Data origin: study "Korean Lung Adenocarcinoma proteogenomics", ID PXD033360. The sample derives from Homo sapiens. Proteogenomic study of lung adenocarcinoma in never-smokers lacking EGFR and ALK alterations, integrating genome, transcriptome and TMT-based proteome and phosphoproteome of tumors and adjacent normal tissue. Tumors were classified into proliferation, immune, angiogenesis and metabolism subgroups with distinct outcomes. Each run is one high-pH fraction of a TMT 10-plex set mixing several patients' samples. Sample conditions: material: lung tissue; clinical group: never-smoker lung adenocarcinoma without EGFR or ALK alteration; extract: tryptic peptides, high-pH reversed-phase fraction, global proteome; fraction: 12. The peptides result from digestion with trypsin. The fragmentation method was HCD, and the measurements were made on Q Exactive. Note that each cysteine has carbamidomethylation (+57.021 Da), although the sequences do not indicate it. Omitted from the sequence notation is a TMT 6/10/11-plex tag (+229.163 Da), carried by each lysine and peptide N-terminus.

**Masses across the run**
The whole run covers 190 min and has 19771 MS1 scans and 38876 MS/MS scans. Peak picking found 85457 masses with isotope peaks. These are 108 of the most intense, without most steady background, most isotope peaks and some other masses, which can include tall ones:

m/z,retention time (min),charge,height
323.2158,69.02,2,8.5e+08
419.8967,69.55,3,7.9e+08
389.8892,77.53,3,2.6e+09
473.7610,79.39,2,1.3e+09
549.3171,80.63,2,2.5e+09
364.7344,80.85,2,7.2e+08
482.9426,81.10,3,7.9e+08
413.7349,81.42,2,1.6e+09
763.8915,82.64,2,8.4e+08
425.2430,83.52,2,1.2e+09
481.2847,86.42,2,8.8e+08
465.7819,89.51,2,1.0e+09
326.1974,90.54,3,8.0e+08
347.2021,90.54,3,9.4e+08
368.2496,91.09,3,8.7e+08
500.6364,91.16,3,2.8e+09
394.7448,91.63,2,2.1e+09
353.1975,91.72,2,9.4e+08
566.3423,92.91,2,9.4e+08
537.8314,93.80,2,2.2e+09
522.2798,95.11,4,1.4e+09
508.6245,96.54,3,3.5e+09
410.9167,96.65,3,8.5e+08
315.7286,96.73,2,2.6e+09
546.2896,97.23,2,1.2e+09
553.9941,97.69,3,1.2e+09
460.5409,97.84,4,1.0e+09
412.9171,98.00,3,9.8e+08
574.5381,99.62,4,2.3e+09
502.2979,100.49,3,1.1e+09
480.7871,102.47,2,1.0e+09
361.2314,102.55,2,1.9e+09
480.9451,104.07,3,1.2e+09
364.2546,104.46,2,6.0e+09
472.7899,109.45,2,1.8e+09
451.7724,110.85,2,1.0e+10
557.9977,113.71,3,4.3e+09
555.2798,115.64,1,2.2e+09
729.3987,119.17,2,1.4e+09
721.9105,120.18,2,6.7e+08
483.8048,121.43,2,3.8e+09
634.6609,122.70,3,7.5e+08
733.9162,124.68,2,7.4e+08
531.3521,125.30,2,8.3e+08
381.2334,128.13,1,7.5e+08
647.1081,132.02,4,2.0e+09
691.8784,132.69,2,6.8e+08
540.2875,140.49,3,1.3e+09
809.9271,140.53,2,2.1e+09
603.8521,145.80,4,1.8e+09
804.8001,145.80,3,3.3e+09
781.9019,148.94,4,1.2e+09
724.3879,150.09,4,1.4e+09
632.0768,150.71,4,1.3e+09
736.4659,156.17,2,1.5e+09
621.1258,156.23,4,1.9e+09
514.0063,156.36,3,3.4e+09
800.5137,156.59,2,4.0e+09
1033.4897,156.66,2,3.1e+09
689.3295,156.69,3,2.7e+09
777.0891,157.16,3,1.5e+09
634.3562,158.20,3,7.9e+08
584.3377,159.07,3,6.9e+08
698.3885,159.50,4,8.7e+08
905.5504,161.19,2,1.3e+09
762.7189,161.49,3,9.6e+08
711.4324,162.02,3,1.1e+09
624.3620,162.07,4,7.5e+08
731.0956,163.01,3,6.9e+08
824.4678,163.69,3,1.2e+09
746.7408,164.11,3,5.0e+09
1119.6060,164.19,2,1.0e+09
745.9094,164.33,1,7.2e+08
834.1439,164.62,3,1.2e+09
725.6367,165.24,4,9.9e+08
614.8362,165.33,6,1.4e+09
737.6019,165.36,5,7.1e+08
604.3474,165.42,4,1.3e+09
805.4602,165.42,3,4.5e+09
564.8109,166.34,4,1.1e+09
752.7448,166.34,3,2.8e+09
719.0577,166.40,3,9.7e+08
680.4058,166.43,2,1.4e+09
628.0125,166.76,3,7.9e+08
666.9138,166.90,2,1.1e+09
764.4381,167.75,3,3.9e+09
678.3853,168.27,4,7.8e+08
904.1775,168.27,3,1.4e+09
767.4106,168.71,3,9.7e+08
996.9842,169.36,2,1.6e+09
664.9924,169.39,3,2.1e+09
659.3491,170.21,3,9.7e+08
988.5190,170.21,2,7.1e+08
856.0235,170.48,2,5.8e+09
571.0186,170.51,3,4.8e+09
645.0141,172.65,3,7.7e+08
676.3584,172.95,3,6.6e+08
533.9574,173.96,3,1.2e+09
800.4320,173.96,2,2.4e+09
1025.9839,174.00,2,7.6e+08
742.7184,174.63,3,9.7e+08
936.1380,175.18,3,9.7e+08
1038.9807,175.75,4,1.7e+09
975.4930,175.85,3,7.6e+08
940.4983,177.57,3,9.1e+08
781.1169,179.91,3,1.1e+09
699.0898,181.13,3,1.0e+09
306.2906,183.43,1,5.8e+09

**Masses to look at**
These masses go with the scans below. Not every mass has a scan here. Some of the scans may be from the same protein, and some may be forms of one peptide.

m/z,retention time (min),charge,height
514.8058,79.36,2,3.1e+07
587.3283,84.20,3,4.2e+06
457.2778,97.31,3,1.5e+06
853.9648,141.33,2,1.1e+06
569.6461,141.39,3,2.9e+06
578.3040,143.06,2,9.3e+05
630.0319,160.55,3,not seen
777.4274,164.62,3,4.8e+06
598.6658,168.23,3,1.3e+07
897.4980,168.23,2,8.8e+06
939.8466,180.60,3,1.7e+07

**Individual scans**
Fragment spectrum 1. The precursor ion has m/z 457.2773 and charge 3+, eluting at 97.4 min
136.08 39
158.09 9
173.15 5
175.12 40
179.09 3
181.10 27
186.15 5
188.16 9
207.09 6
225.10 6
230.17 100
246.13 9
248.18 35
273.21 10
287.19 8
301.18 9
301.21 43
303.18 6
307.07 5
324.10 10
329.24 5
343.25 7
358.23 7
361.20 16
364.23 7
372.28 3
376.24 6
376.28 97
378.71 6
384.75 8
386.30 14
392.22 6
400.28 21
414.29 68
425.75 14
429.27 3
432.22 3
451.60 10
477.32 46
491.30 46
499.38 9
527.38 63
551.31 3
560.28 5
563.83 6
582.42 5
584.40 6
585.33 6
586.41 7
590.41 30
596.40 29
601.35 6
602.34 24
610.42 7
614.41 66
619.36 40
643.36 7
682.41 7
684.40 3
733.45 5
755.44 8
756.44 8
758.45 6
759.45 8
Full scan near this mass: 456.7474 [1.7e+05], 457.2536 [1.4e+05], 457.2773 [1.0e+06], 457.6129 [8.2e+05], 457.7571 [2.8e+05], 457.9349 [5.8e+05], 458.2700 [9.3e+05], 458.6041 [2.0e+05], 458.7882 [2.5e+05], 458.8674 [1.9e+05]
Top hit: ALLSHQDK
Reliability: very strong
Lower-ranked matches: none close
Assigned peaks:
136.08 39 unknown
158.09 9 unknown
173.15 5 unknown
175.12 40 unknown
179.09 3 unknown
181.10 27 unknown
186.15 5 unknown
188.16 9 unknown
207.09 6 internal-SH-H2O
225.10 6 internal-SH
230.17 100 whole tag
246.13 9 unknown
248.18 35 unknown
273.21 10 a1
287.19 8 unknown
301.18 9 y3-H2O 2+
301.21 43 b1
303.18 6 unknown
307.07 5 unknown
324.10 10 unknown
329.24 5 unknown
343.25 7 unknown
358.23 7 unknown
361.20 16 unknown
364.23 7 unknown
372.28 3 unknown
376.24 6 b5 2+
376.28 97 y1
378.71 6 y4 2+
384.75 8 unknown
386.30 14 a2
392.22 6 unknown
400.28 21 unknown
414.29 68 b2
425.75 14 unknown
429.27 3 unknown
432.22 3 unknown
451.60 10 parent-NH3 3+
477.32 46 unknown
491.30 46 y2
499.38 9 a3
527.38 63 b3
551.31 3 unknown
560.28 5 unknown
563.83 6 unknown
582.42 5 unknown
584.40 6 unknown
585.33 6 unknown
586.41 7 a4
590.41 30 unknown
596.40 29 b4-H2O
601.35 6 y3-H2O
602.34 24 y3-NH3
610.42 7 unknown
614.41 66 b4
619.36 40 y3
643.36 7 unknown
682.41 7 unknown
684.40 3 unknown
733.45 5 b5-H2O
755.44 8 unknown
756.44 8 unknown
758.45 6 unknown
759.45 8 unknown

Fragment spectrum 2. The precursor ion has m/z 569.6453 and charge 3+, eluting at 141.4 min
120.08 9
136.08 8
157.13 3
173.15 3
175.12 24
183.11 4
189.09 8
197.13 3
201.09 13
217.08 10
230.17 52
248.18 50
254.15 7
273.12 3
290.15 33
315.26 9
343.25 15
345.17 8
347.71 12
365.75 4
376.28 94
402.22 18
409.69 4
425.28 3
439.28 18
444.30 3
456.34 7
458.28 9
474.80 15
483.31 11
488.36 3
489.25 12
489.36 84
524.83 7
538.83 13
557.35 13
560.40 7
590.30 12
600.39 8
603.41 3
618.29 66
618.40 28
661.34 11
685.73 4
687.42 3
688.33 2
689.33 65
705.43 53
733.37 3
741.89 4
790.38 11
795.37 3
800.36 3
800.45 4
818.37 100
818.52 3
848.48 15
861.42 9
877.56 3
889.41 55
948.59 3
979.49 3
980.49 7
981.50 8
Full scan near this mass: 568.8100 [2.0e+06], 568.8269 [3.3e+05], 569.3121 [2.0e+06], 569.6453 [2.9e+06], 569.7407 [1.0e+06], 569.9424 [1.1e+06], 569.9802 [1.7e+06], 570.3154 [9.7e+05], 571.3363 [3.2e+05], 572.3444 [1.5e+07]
Top hit: GDSEAEALSEIK
Reliability: very strong
Lower-ranked matches: none close
Assigned peaks:
120.08 9 unknown
136.08 8 unknown
157.13 3 unknown
173.15 3 unknown
175.12 24 unknown
183.11 4 unknown
189.09 8 internal-SE-CO
197.13 3 unknown
201.09 13 internal-EA
217.08 10 internal-SE
230.17 52 whole tag
248.18 50 unknown
254.15 7 unknown
273.12 3 unknown
290.15 33 unknown
315.26 9 unknown
343.25 15 unknown
345.17 8 unknown
347.71 12 unknown
365.75 4 unknown
376.28 94 y1
402.22 18 b2
409.69 4 unknown
425.28 3 unknown
439.28 18 unknown
444.30 3 unknown
456.34 7 unknown
458.28 9 unknown
474.80 15 unknown
483.31 11 unknown
488.36 3 unknown
489.25 12 b3
489.36 84 y2
524.83 7 unknown
538.83 13 unknown
557.35 13 unknown
560.40 7 unknown
590.30 12 a4
600.39 8 y3-H2O
603.41 3 unknown
618.29 66 b4
618.40 28 y3
661.34 11 a5
685.73 4 unknown
687.42 3 y4-H2O
688.33 2 unknown
689.33 65 b5
705.43 53 y4
733.37 3 unknown
741.89 4 unknown
790.38 11 a6
795.37 3 unknown
800.36 3 b6-H2O
800.45 4 unknown
818.37 100 b6
818.52 3 y5
848.48 15 unknown
861.42 9 a7
877.56 3 unknown
889.41 55 b7
948.59 3 unknown
979.49 3 unknown
980.49 7 unknown
981.50 8 unknown

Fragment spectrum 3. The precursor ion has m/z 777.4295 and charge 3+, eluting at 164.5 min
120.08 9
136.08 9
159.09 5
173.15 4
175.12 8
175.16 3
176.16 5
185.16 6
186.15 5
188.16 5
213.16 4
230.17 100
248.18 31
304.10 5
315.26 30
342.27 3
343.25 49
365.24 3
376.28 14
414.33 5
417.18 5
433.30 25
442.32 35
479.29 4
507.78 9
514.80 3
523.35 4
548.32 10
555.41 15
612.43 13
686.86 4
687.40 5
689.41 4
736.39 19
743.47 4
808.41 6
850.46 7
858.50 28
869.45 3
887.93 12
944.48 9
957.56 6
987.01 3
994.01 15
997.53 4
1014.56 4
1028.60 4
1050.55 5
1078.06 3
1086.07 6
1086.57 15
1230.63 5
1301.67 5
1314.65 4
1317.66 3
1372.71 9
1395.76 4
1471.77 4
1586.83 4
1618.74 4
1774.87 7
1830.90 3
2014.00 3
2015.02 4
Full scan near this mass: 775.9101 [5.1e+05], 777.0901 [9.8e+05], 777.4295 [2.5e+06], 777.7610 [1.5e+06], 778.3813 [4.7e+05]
Top hit: IVIGMDVAASEFYRDGK at M+1
Reliability: very strong
Lower-ranked matches: none close
Assigned peaks:
120.08 9 imm(F)
136.08 9 imm(Y)
159.09 5 unknown
173.15 4 unknown
175.12 8 unknown
175.16 3 unknown
176.16 5 unknown
185.16 6 internal-VI-CO
186.15 5 unknown
188.16 5 unknown
213.16 4 internal-VI
230.17 100 whole tag
248.18 31 unknown
304.10 5 internal-GMD
315.26 30 a1
342.27 3 unknown
343.25 49 b1
365.24 3 unknown
376.28 14 y1
414.33 5 a2
417.18 5 internal-IGMD
433.30 25 y2
442.32 35 b2
479.29 4 unknown
507.78 9 y6 2+
514.80 3 unknown
523.35 4 unknown
548.32 10 y3
555.41 15 b3
612.43 13 b4
686.86 4 y10 2+
687.40 5 y4-NH3
689.41 4 unknown
736.39 19 y11 2+
743.47 4 b5
808.41 6 unknown
850.46 7 y5-NH3
858.50 28 b6
869.45 3 unknown
887.93 12 y14 2+
944.48 9 y15 2+
957.56 6 b7
987.01 3 unknown
994.01 15 y16 2+
997.53 4 y6-NH3
1014.56 4 y6
1028.60 4 b8
1050.55 5 unknown
1078.06 3 unknown
1086.07 6 unknown
1086.57 15 unknown
1230.63 5 y8
1301.67 5 y9
1314.65 4 unknown
1317.66 3 unknown
1372.71 9 y10
1395.76 4 unknown
1471.77 4 y11
1586.83 4 unknown
1618.74 4 unknown
1774.87 7 y14
1830.90 3 unknown
2014.00 3 unknown
2015.02 4 unknown

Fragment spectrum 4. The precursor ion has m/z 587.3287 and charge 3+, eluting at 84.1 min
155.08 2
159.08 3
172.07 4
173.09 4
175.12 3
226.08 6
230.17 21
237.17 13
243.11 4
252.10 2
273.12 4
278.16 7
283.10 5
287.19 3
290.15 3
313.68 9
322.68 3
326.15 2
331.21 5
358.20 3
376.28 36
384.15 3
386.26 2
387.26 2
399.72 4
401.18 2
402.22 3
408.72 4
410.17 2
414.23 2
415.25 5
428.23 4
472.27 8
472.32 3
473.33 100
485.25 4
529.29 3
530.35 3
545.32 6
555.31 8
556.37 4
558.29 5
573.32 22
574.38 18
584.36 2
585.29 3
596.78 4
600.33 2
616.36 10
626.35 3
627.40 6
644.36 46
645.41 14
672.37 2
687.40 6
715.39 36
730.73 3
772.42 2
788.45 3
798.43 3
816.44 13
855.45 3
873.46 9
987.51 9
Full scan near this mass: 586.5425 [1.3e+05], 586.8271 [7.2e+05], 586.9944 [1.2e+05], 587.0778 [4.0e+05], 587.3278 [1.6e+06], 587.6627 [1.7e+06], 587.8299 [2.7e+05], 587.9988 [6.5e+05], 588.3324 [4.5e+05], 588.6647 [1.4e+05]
Top hit: GQGTAATGNQATPK
Reliability: very strong
Lower-ranked matches: none close
Assigned peaks:
155.08 2 internal-TA-H2O
159.08 3 internal-GT
172.07 4 internal-GN
173.09 4 internal-TA
175.12 3 unknown
226.08 6 unknown
230.17 21 whole tag
237.17 13 y2 2+
243.11 4 internal-NQ
252.10 2 unknown
273.12 4 internal-TGN
278.16 7 unknown
283.10 5 unknown
287.19 3 b1
290.15 3 unknown
313.68 9 unknown
322.68 3 unknown
326.15 2 unknown
331.21 5 unknown
358.20 3 unknown
376.28 36 y1
384.15 3 unknown
386.26 2 unknown
387.26 2 a2
399.72 4 unknown
401.18 2 internal-TGNQ
402.22 3 unknown
408.72 4 unknown
410.17 2 unknown
414.23 2 unknown
415.25 5 b2
428.23 4 unknown
472.27 8 b3
472.32 3 unknown
473.33 100 y2
485.25 4 unknown
529.29 3 unknown
530.35 3 unknown
545.32 6 a4
555.31 8 b4-H2O
556.37 4 y3-H2O
558.29 5 unknown
573.32 22 b4
574.38 18 y3
584.36 2 unknown
585.29 3 unknown
596.78 4 unknown
600.33 2 unknown
616.36 10 a5
626.35 3 b5-H2O
627.40 6 y4-H2O
644.36 46 b5
645.41 14 y4
672.37 2 unknown
687.40 6 a6
715.39 36 b6
730.73 3 unknown
772.42 2 unknown
788.45 3 a7
798.43 3 b7-H2O
816.44 13 b7
855.45 3 b8-H2O
873.46 9 b8
987.51 9 b9

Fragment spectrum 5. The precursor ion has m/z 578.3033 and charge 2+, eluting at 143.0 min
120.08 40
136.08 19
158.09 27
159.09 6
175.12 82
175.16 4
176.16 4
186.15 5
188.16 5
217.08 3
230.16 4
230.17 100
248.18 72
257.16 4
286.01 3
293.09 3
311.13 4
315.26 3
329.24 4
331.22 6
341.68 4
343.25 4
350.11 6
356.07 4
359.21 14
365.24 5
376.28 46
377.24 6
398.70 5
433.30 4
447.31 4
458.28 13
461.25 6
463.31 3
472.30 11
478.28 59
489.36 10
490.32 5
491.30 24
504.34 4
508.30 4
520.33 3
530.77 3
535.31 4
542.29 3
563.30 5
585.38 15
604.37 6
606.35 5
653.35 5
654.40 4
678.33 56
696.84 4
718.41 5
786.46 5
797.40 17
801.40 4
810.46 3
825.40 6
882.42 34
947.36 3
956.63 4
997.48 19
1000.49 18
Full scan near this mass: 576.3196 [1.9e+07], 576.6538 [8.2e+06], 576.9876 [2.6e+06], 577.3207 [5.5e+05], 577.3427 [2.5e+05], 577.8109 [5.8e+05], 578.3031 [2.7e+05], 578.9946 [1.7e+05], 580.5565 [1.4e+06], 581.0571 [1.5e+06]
Top hit: EGFDFGVR
Reliability: very strong
Lower-ranked matches: none close
Assigned peaks:
120.08 40 imm(F)
136.08 19 unknown
158.09 27 y1-NH3
159.09 6 unknown
175.12 82 y1
175.16 4 unknown
176.16 4 unknown
186.15 5 unknown
188.16 5 unknown
217.08 3 unknown
230.16 4 unknown
230.17 100 whole tag
248.18 72 unknown
257.16 4 y2-NH3
286.01 3 unknown
293.09 3 unknown
311.13 4 unknown
315.26 3 unknown
329.24 4 unknown
331.22 6 a1
341.68 4 unknown
343.25 4 unknown
350.11 6 unknown
356.07 4 unknown
359.21 14 b1
365.24 5 unknown
376.28 46 unknown
377.24 6 unknown
398.70 5 unknown
433.30 4 unknown
447.31 4 unknown
458.28 13 unknown
461.25 6 y4-NH3
463.31 3 unknown
472.30 11 unknown
478.28 59 y4
489.36 10 unknown
490.32 5 unknown
491.30 24 unknown
504.34 4 unknown
508.30 4 unknown
520.33 3 unknown
530.77 3 unknown
535.31 4 a3
542.29 3 unknown
563.30 5 b3
585.38 15 unknown
604.37 6 unknown
606.35 5 unknown
653.35 5 unknown
654.40 4 unknown
678.33 56 b4
696.84 4 unknown
718.41 5 unknown
786.46 5 unknown
797.40 17 y7
801.40 4 unknown
810.46 3 unknown
825.40 6 b5
882.42 34 b6
947.36 3 unknown
956.63 4 unknown
997.48 19 unknown
1000.49 18 unknown

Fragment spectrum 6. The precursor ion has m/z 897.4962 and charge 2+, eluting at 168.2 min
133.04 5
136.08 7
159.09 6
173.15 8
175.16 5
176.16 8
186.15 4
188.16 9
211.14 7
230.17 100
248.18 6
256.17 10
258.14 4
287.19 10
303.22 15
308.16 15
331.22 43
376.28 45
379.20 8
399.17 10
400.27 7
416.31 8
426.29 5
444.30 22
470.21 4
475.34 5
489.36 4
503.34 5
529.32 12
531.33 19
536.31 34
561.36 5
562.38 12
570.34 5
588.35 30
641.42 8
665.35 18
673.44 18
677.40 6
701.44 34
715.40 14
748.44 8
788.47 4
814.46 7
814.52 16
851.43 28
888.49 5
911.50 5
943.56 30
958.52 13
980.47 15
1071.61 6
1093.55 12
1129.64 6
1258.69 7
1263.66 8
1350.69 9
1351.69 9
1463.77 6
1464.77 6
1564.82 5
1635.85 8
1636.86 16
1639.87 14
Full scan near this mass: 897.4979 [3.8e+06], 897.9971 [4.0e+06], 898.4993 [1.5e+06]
Top hit: TLSGLLEWECK
Reliability: very strong
Lower-ranked matches: none close
Assigned peaks:
133.04 5 imm(C(cam))
136.08 7 unknown
159.09 6 imm(W)
173.15 8 unknown
175.16 5 unknown
176.16 8 unknown
186.15 4 unknown
188.16 9 unknown
211.14 7 unknown
230.17 100 whole tag
248.18 6 unknown
256.17 10 unknown
258.14 4 internal-LSG
287.19 10 unknown
303.22 15 a1
308.16 15 unknown
331.22 43 b1
376.28 45 y1
379.20 8 unknown
399.17 10 unknown
400.27 7 unknown
416.31 8 a2
426.29 5 b2-H2O
444.30 22 b2
470.21 4 unknown
475.34 5 unknown
489.36 4 unknown
503.34 5 a3
529.32 12 unknown
531.33 19 b3
536.31 34 y2
561.36 5 unknown
562.38 12 unknown
570.34 5 b4-H2O
588.35 30 b4
641.42 8 unknown
665.35 18 y3
673.44 18 a5
677.40 6 unknown
701.44 34 b5
715.40 14 unknown
748.44 8 unknown
788.47 4 unknown
814.46 7 unknown
814.52 16 b6
851.43 28 y4
888.49 5 parent-H2O 2+
911.50 5 unknown
943.56 30 b7
958.52 13 unknown
980.47 15 y5
1071.61 6 unknown
1093.55 12 y6
1129.64 6 b8
1258.69 7 b9
1263.66 8 y8
1350.69 9 y9
1351.69 9 y9 isotope
1463.77 6 y10
1464.77 6 y10 isotope
1564.82 5 unknown
1635.85 8 unknown
1636.86 16 unknown
1639.87 14 unknown

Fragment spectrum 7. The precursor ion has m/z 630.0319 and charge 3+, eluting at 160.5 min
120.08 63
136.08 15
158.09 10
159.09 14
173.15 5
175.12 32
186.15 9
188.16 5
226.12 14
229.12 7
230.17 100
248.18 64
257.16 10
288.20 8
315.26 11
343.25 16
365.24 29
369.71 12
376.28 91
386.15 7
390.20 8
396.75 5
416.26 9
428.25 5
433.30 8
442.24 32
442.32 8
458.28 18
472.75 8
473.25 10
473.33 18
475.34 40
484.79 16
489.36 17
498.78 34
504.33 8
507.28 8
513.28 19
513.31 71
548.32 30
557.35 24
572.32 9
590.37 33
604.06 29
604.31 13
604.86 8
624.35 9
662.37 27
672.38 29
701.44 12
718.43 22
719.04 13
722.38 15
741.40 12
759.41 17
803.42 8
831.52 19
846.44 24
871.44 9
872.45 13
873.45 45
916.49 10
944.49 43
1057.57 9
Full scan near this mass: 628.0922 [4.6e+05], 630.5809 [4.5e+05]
Top hit: LDVDSNAIIQDVK
Reliability: very strong
Lower-ranked matches: none close
Assigned peaks:
120.08 63 unknown
136.08 15 unknown
158.09 10 unknown
159.09 14 unknown
173.15 5 unknown
175.12 32 unknown
186.15 9 unknown
188.16 5 unknown
226.12 14 unknown
229.12 7 unknown
230.17 100 whole tag
248.18 64 unknown
257.16 10 unknown
288.20 8 unknown
315.26 11 a1
343.25 16 b1
365.24 29 unknown
369.71 12 unknown
376.28 91 y1
386.15 7 unknown
390.20 8 unknown
396.75 5 unknown
416.26 9 y5 2+
428.25 5 unknown
433.30 8 unknown
442.24 32 unknown
442.32 8 unknown
458.28 18 b2
472.75 8 unknown
473.25 10 unknown
473.33 18 unknown
475.34 40 y2
484.79 16 unknown
489.36 17 unknown
498.78 34 unknown
504.33 8 unknown
507.28 8 unknown
513.28 19 unknown
513.31 71 unknown
548.32 30 unknown
557.35 24 b3
572.32 9 unknown
590.37 33 y3
604.06 29 unknown
604.31 13 unknown
604.86 8 unknown
624.35 9 parent-NH3 3+
662.37 27 unknown
672.38 29 b4
701.44 12 unknown
718.43 22 y4
719.04 13 unknown
722.38 15 unknown
741.40 12 b5-H2O
759.41 17 b5
803.42 8 unknown
831.52 19 y5
846.44 24 unknown
871.44 9 unknown
872.45 13 unknown
873.45 45 b6
916.49 10 a7
944.49 43 b7
1057.57 9 b8

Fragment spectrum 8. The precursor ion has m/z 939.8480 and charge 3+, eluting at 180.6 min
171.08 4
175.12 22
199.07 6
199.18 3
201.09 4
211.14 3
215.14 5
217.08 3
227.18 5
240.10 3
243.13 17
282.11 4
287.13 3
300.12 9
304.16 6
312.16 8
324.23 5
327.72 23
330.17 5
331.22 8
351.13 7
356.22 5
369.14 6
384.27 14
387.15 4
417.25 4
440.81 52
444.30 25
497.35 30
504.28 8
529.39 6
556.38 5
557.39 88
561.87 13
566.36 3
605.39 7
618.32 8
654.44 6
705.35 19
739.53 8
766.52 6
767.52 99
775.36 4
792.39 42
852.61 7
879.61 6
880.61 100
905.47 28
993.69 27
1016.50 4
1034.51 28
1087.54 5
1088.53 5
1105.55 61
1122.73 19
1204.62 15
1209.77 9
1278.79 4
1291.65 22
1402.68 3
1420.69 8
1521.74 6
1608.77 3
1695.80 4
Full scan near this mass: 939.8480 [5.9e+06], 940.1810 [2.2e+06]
Top hit: TLLPLLLESSTESVAEISSNSLER
Reliability: very strong
Lower-ranked matches: none close
Assigned peaks:
171.08 4 unknown
175.12 22 y1
199.07 6 internal-ES-H2O
199.18 3 internal-LL-CO
201.09 4 internal-AE
211.14 3 internal-LP
215.14 5 internal-LE-CO
217.08 3 internal-ES
227.18 5 internal-LL
240.10 3 unknown
243.13 17 internal-LE
282.11 4 unknown
287.13 3 y2-NH3
300.12 9 unknown
304.16 6 y2
312.16 8 internal-LES-H2O
324.23 5 internal-LLP
327.72 23 unknown
330.17 5 internal-LES
331.22 8 b1
351.13 7 unknown
356.22 5 internal-LLE
369.14 6 unknown
384.27 14 unknown
387.15 4 unknown
417.25 4 y3
440.81 52 unknown
444.30 25 b2
497.35 30 unknown
504.28 8 y4
529.39 6 a3
556.38 5 unknown
557.39 88 b3
561.87 13 unknown
566.36 3 internal-PLLLE
605.39 7 unknown
618.32 8 y5
654.44 6 b4
705.35 19 y6
739.53 8 a5
766.52 6 unknown
767.52 99 b5
775.36 4 y7-NH3
792.39 42 y7
852.61 7 a6
879.61 6 unknown
880.61 100 b6
905.47 28 y8
993.69 27 b7
1016.50 4 y9-H2O
1034.51 28 y9
1087.54 5 y10-H2O
1088.53 5 y10-NH3
1105.55 61 y10
1122.73 19 b8
1204.62 15 y11
1209.77 9 b9
1278.79 4 b10-H2O
1291.65 22 y12
1402.68 3 y13-H2O
1420.69 8 y13
1521.74 6 y14
1608.77 3 y15
1695.80 4 y16

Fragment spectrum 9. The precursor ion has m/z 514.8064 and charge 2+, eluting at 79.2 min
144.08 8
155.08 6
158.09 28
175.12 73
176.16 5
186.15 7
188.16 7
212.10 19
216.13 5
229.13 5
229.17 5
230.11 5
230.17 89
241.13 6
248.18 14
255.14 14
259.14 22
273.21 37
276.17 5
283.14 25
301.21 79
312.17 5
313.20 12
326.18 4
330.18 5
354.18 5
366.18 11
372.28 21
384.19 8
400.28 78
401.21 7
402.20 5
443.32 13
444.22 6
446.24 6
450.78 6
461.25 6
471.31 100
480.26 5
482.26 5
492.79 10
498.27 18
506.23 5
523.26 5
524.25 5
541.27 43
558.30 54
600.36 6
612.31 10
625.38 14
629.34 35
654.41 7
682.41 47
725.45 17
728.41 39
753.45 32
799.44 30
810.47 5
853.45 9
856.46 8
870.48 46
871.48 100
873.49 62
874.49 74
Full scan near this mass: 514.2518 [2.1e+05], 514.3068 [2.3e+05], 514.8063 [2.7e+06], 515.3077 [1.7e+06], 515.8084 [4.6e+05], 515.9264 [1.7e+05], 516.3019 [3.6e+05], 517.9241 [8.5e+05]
Top hit: AVAPGGATR
Reliability: very strong
Lower-ranked matches: none close
Assigned peaks:
144.08 8 unknown
155.08 6 internal-PG
158.09 28 y1-NH3
175.12 73 y1
176.16 5 unknown
186.15 7 unknown
188.16 7 unknown
212.10 19 internal-PGG
216.13 5 unknown
229.13 5 unknown
229.17 5 unknown
230.11 5 internal-GAT
230.17 89 whole tag
241.13 6 unknown
248.18 14 unknown
255.14 14 unknown
259.14 22 y2-NH3
273.21 37 a1
276.17 5 y2
283.14 25 internal-APGG
301.21 79 b1
312.17 5 unknown
313.20 12 unknown
326.18 4 unknown
330.18 5 y3-NH3
354.18 5 unknown
366.18 11 unknown
372.28 21 a2
384.19 8 internal-PGGAT
400.28 78 b2
401.21 7 unknown
402.20 5 unknown
443.32 13 a3
444.22 6 y5-NH3
446.24 6 unknown
450.78 6 unknown
461.25 6 y5
471.31 100 b3
480.26 5 unknown
482.26 5 unknown
492.79 10 unknown
498.27 18 unknown
506.23 5 unknown
523.26 5 unknown
524.25 5 unknown
541.27 43 y6-NH3
558.30 54 y6
600.36 6 unknown
612.31 10 y7-NH3
625.38 14 b5
629.34 35 y7
654.41 7 a6
682.41 47 b6
725.45 17 a7
728.41 39 y8
753.45 32 b7
799.44 30 unknown
810.47 5 unknown
853.45 9 unknown
856.46 8 unknown
870.48 46 unknown
871.48 100 unknown
873.49 62 unknown
874.49 74 unknown

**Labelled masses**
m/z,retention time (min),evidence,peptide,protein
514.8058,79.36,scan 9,AVAPGGATR,UBR4
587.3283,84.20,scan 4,GQGTAATGNQATPK,FKBP15
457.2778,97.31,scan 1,ALLSHQDK,HERC2
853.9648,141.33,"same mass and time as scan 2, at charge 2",GDSEAEALSEIK,FKBP15
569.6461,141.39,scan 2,GDSEAEALSEIK,FKBP15
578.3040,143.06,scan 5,EGFDFGVR,LYST
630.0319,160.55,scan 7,LDVDSNAIIQDVK,LYST
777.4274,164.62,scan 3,IVIGMDVAASEFYRDGK at M+1,ENO2
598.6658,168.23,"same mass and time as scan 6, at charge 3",TLSGLLEWECK,HNRNPLL
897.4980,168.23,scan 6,TLSGLLEWECK,HNRNPLL
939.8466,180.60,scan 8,TLLPLLLESSTESVAEISSNSLER,UBR4

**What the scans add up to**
- Scans 2 and 4: 2 peptides of FK506-binding protein 15 (FKBP15, Q5T1M5). These scans cover residues 50-63 and 1010-1021 of its 1219 residues.
- Scans 5 and 7: 2 peptides of Lysosomal-trafficking regulator (LYST, Q99698). These scans cover residues 1900-1912 and 3308-3315 of its 3801 residues.
- Scans 8 and 9: 2 peptides of E3 ubiquitin-protein ligase UBR4 (UBR4, Q5T4S7). These scans cover residues 1313-1336 and 5070-5078 of its 5183 residues.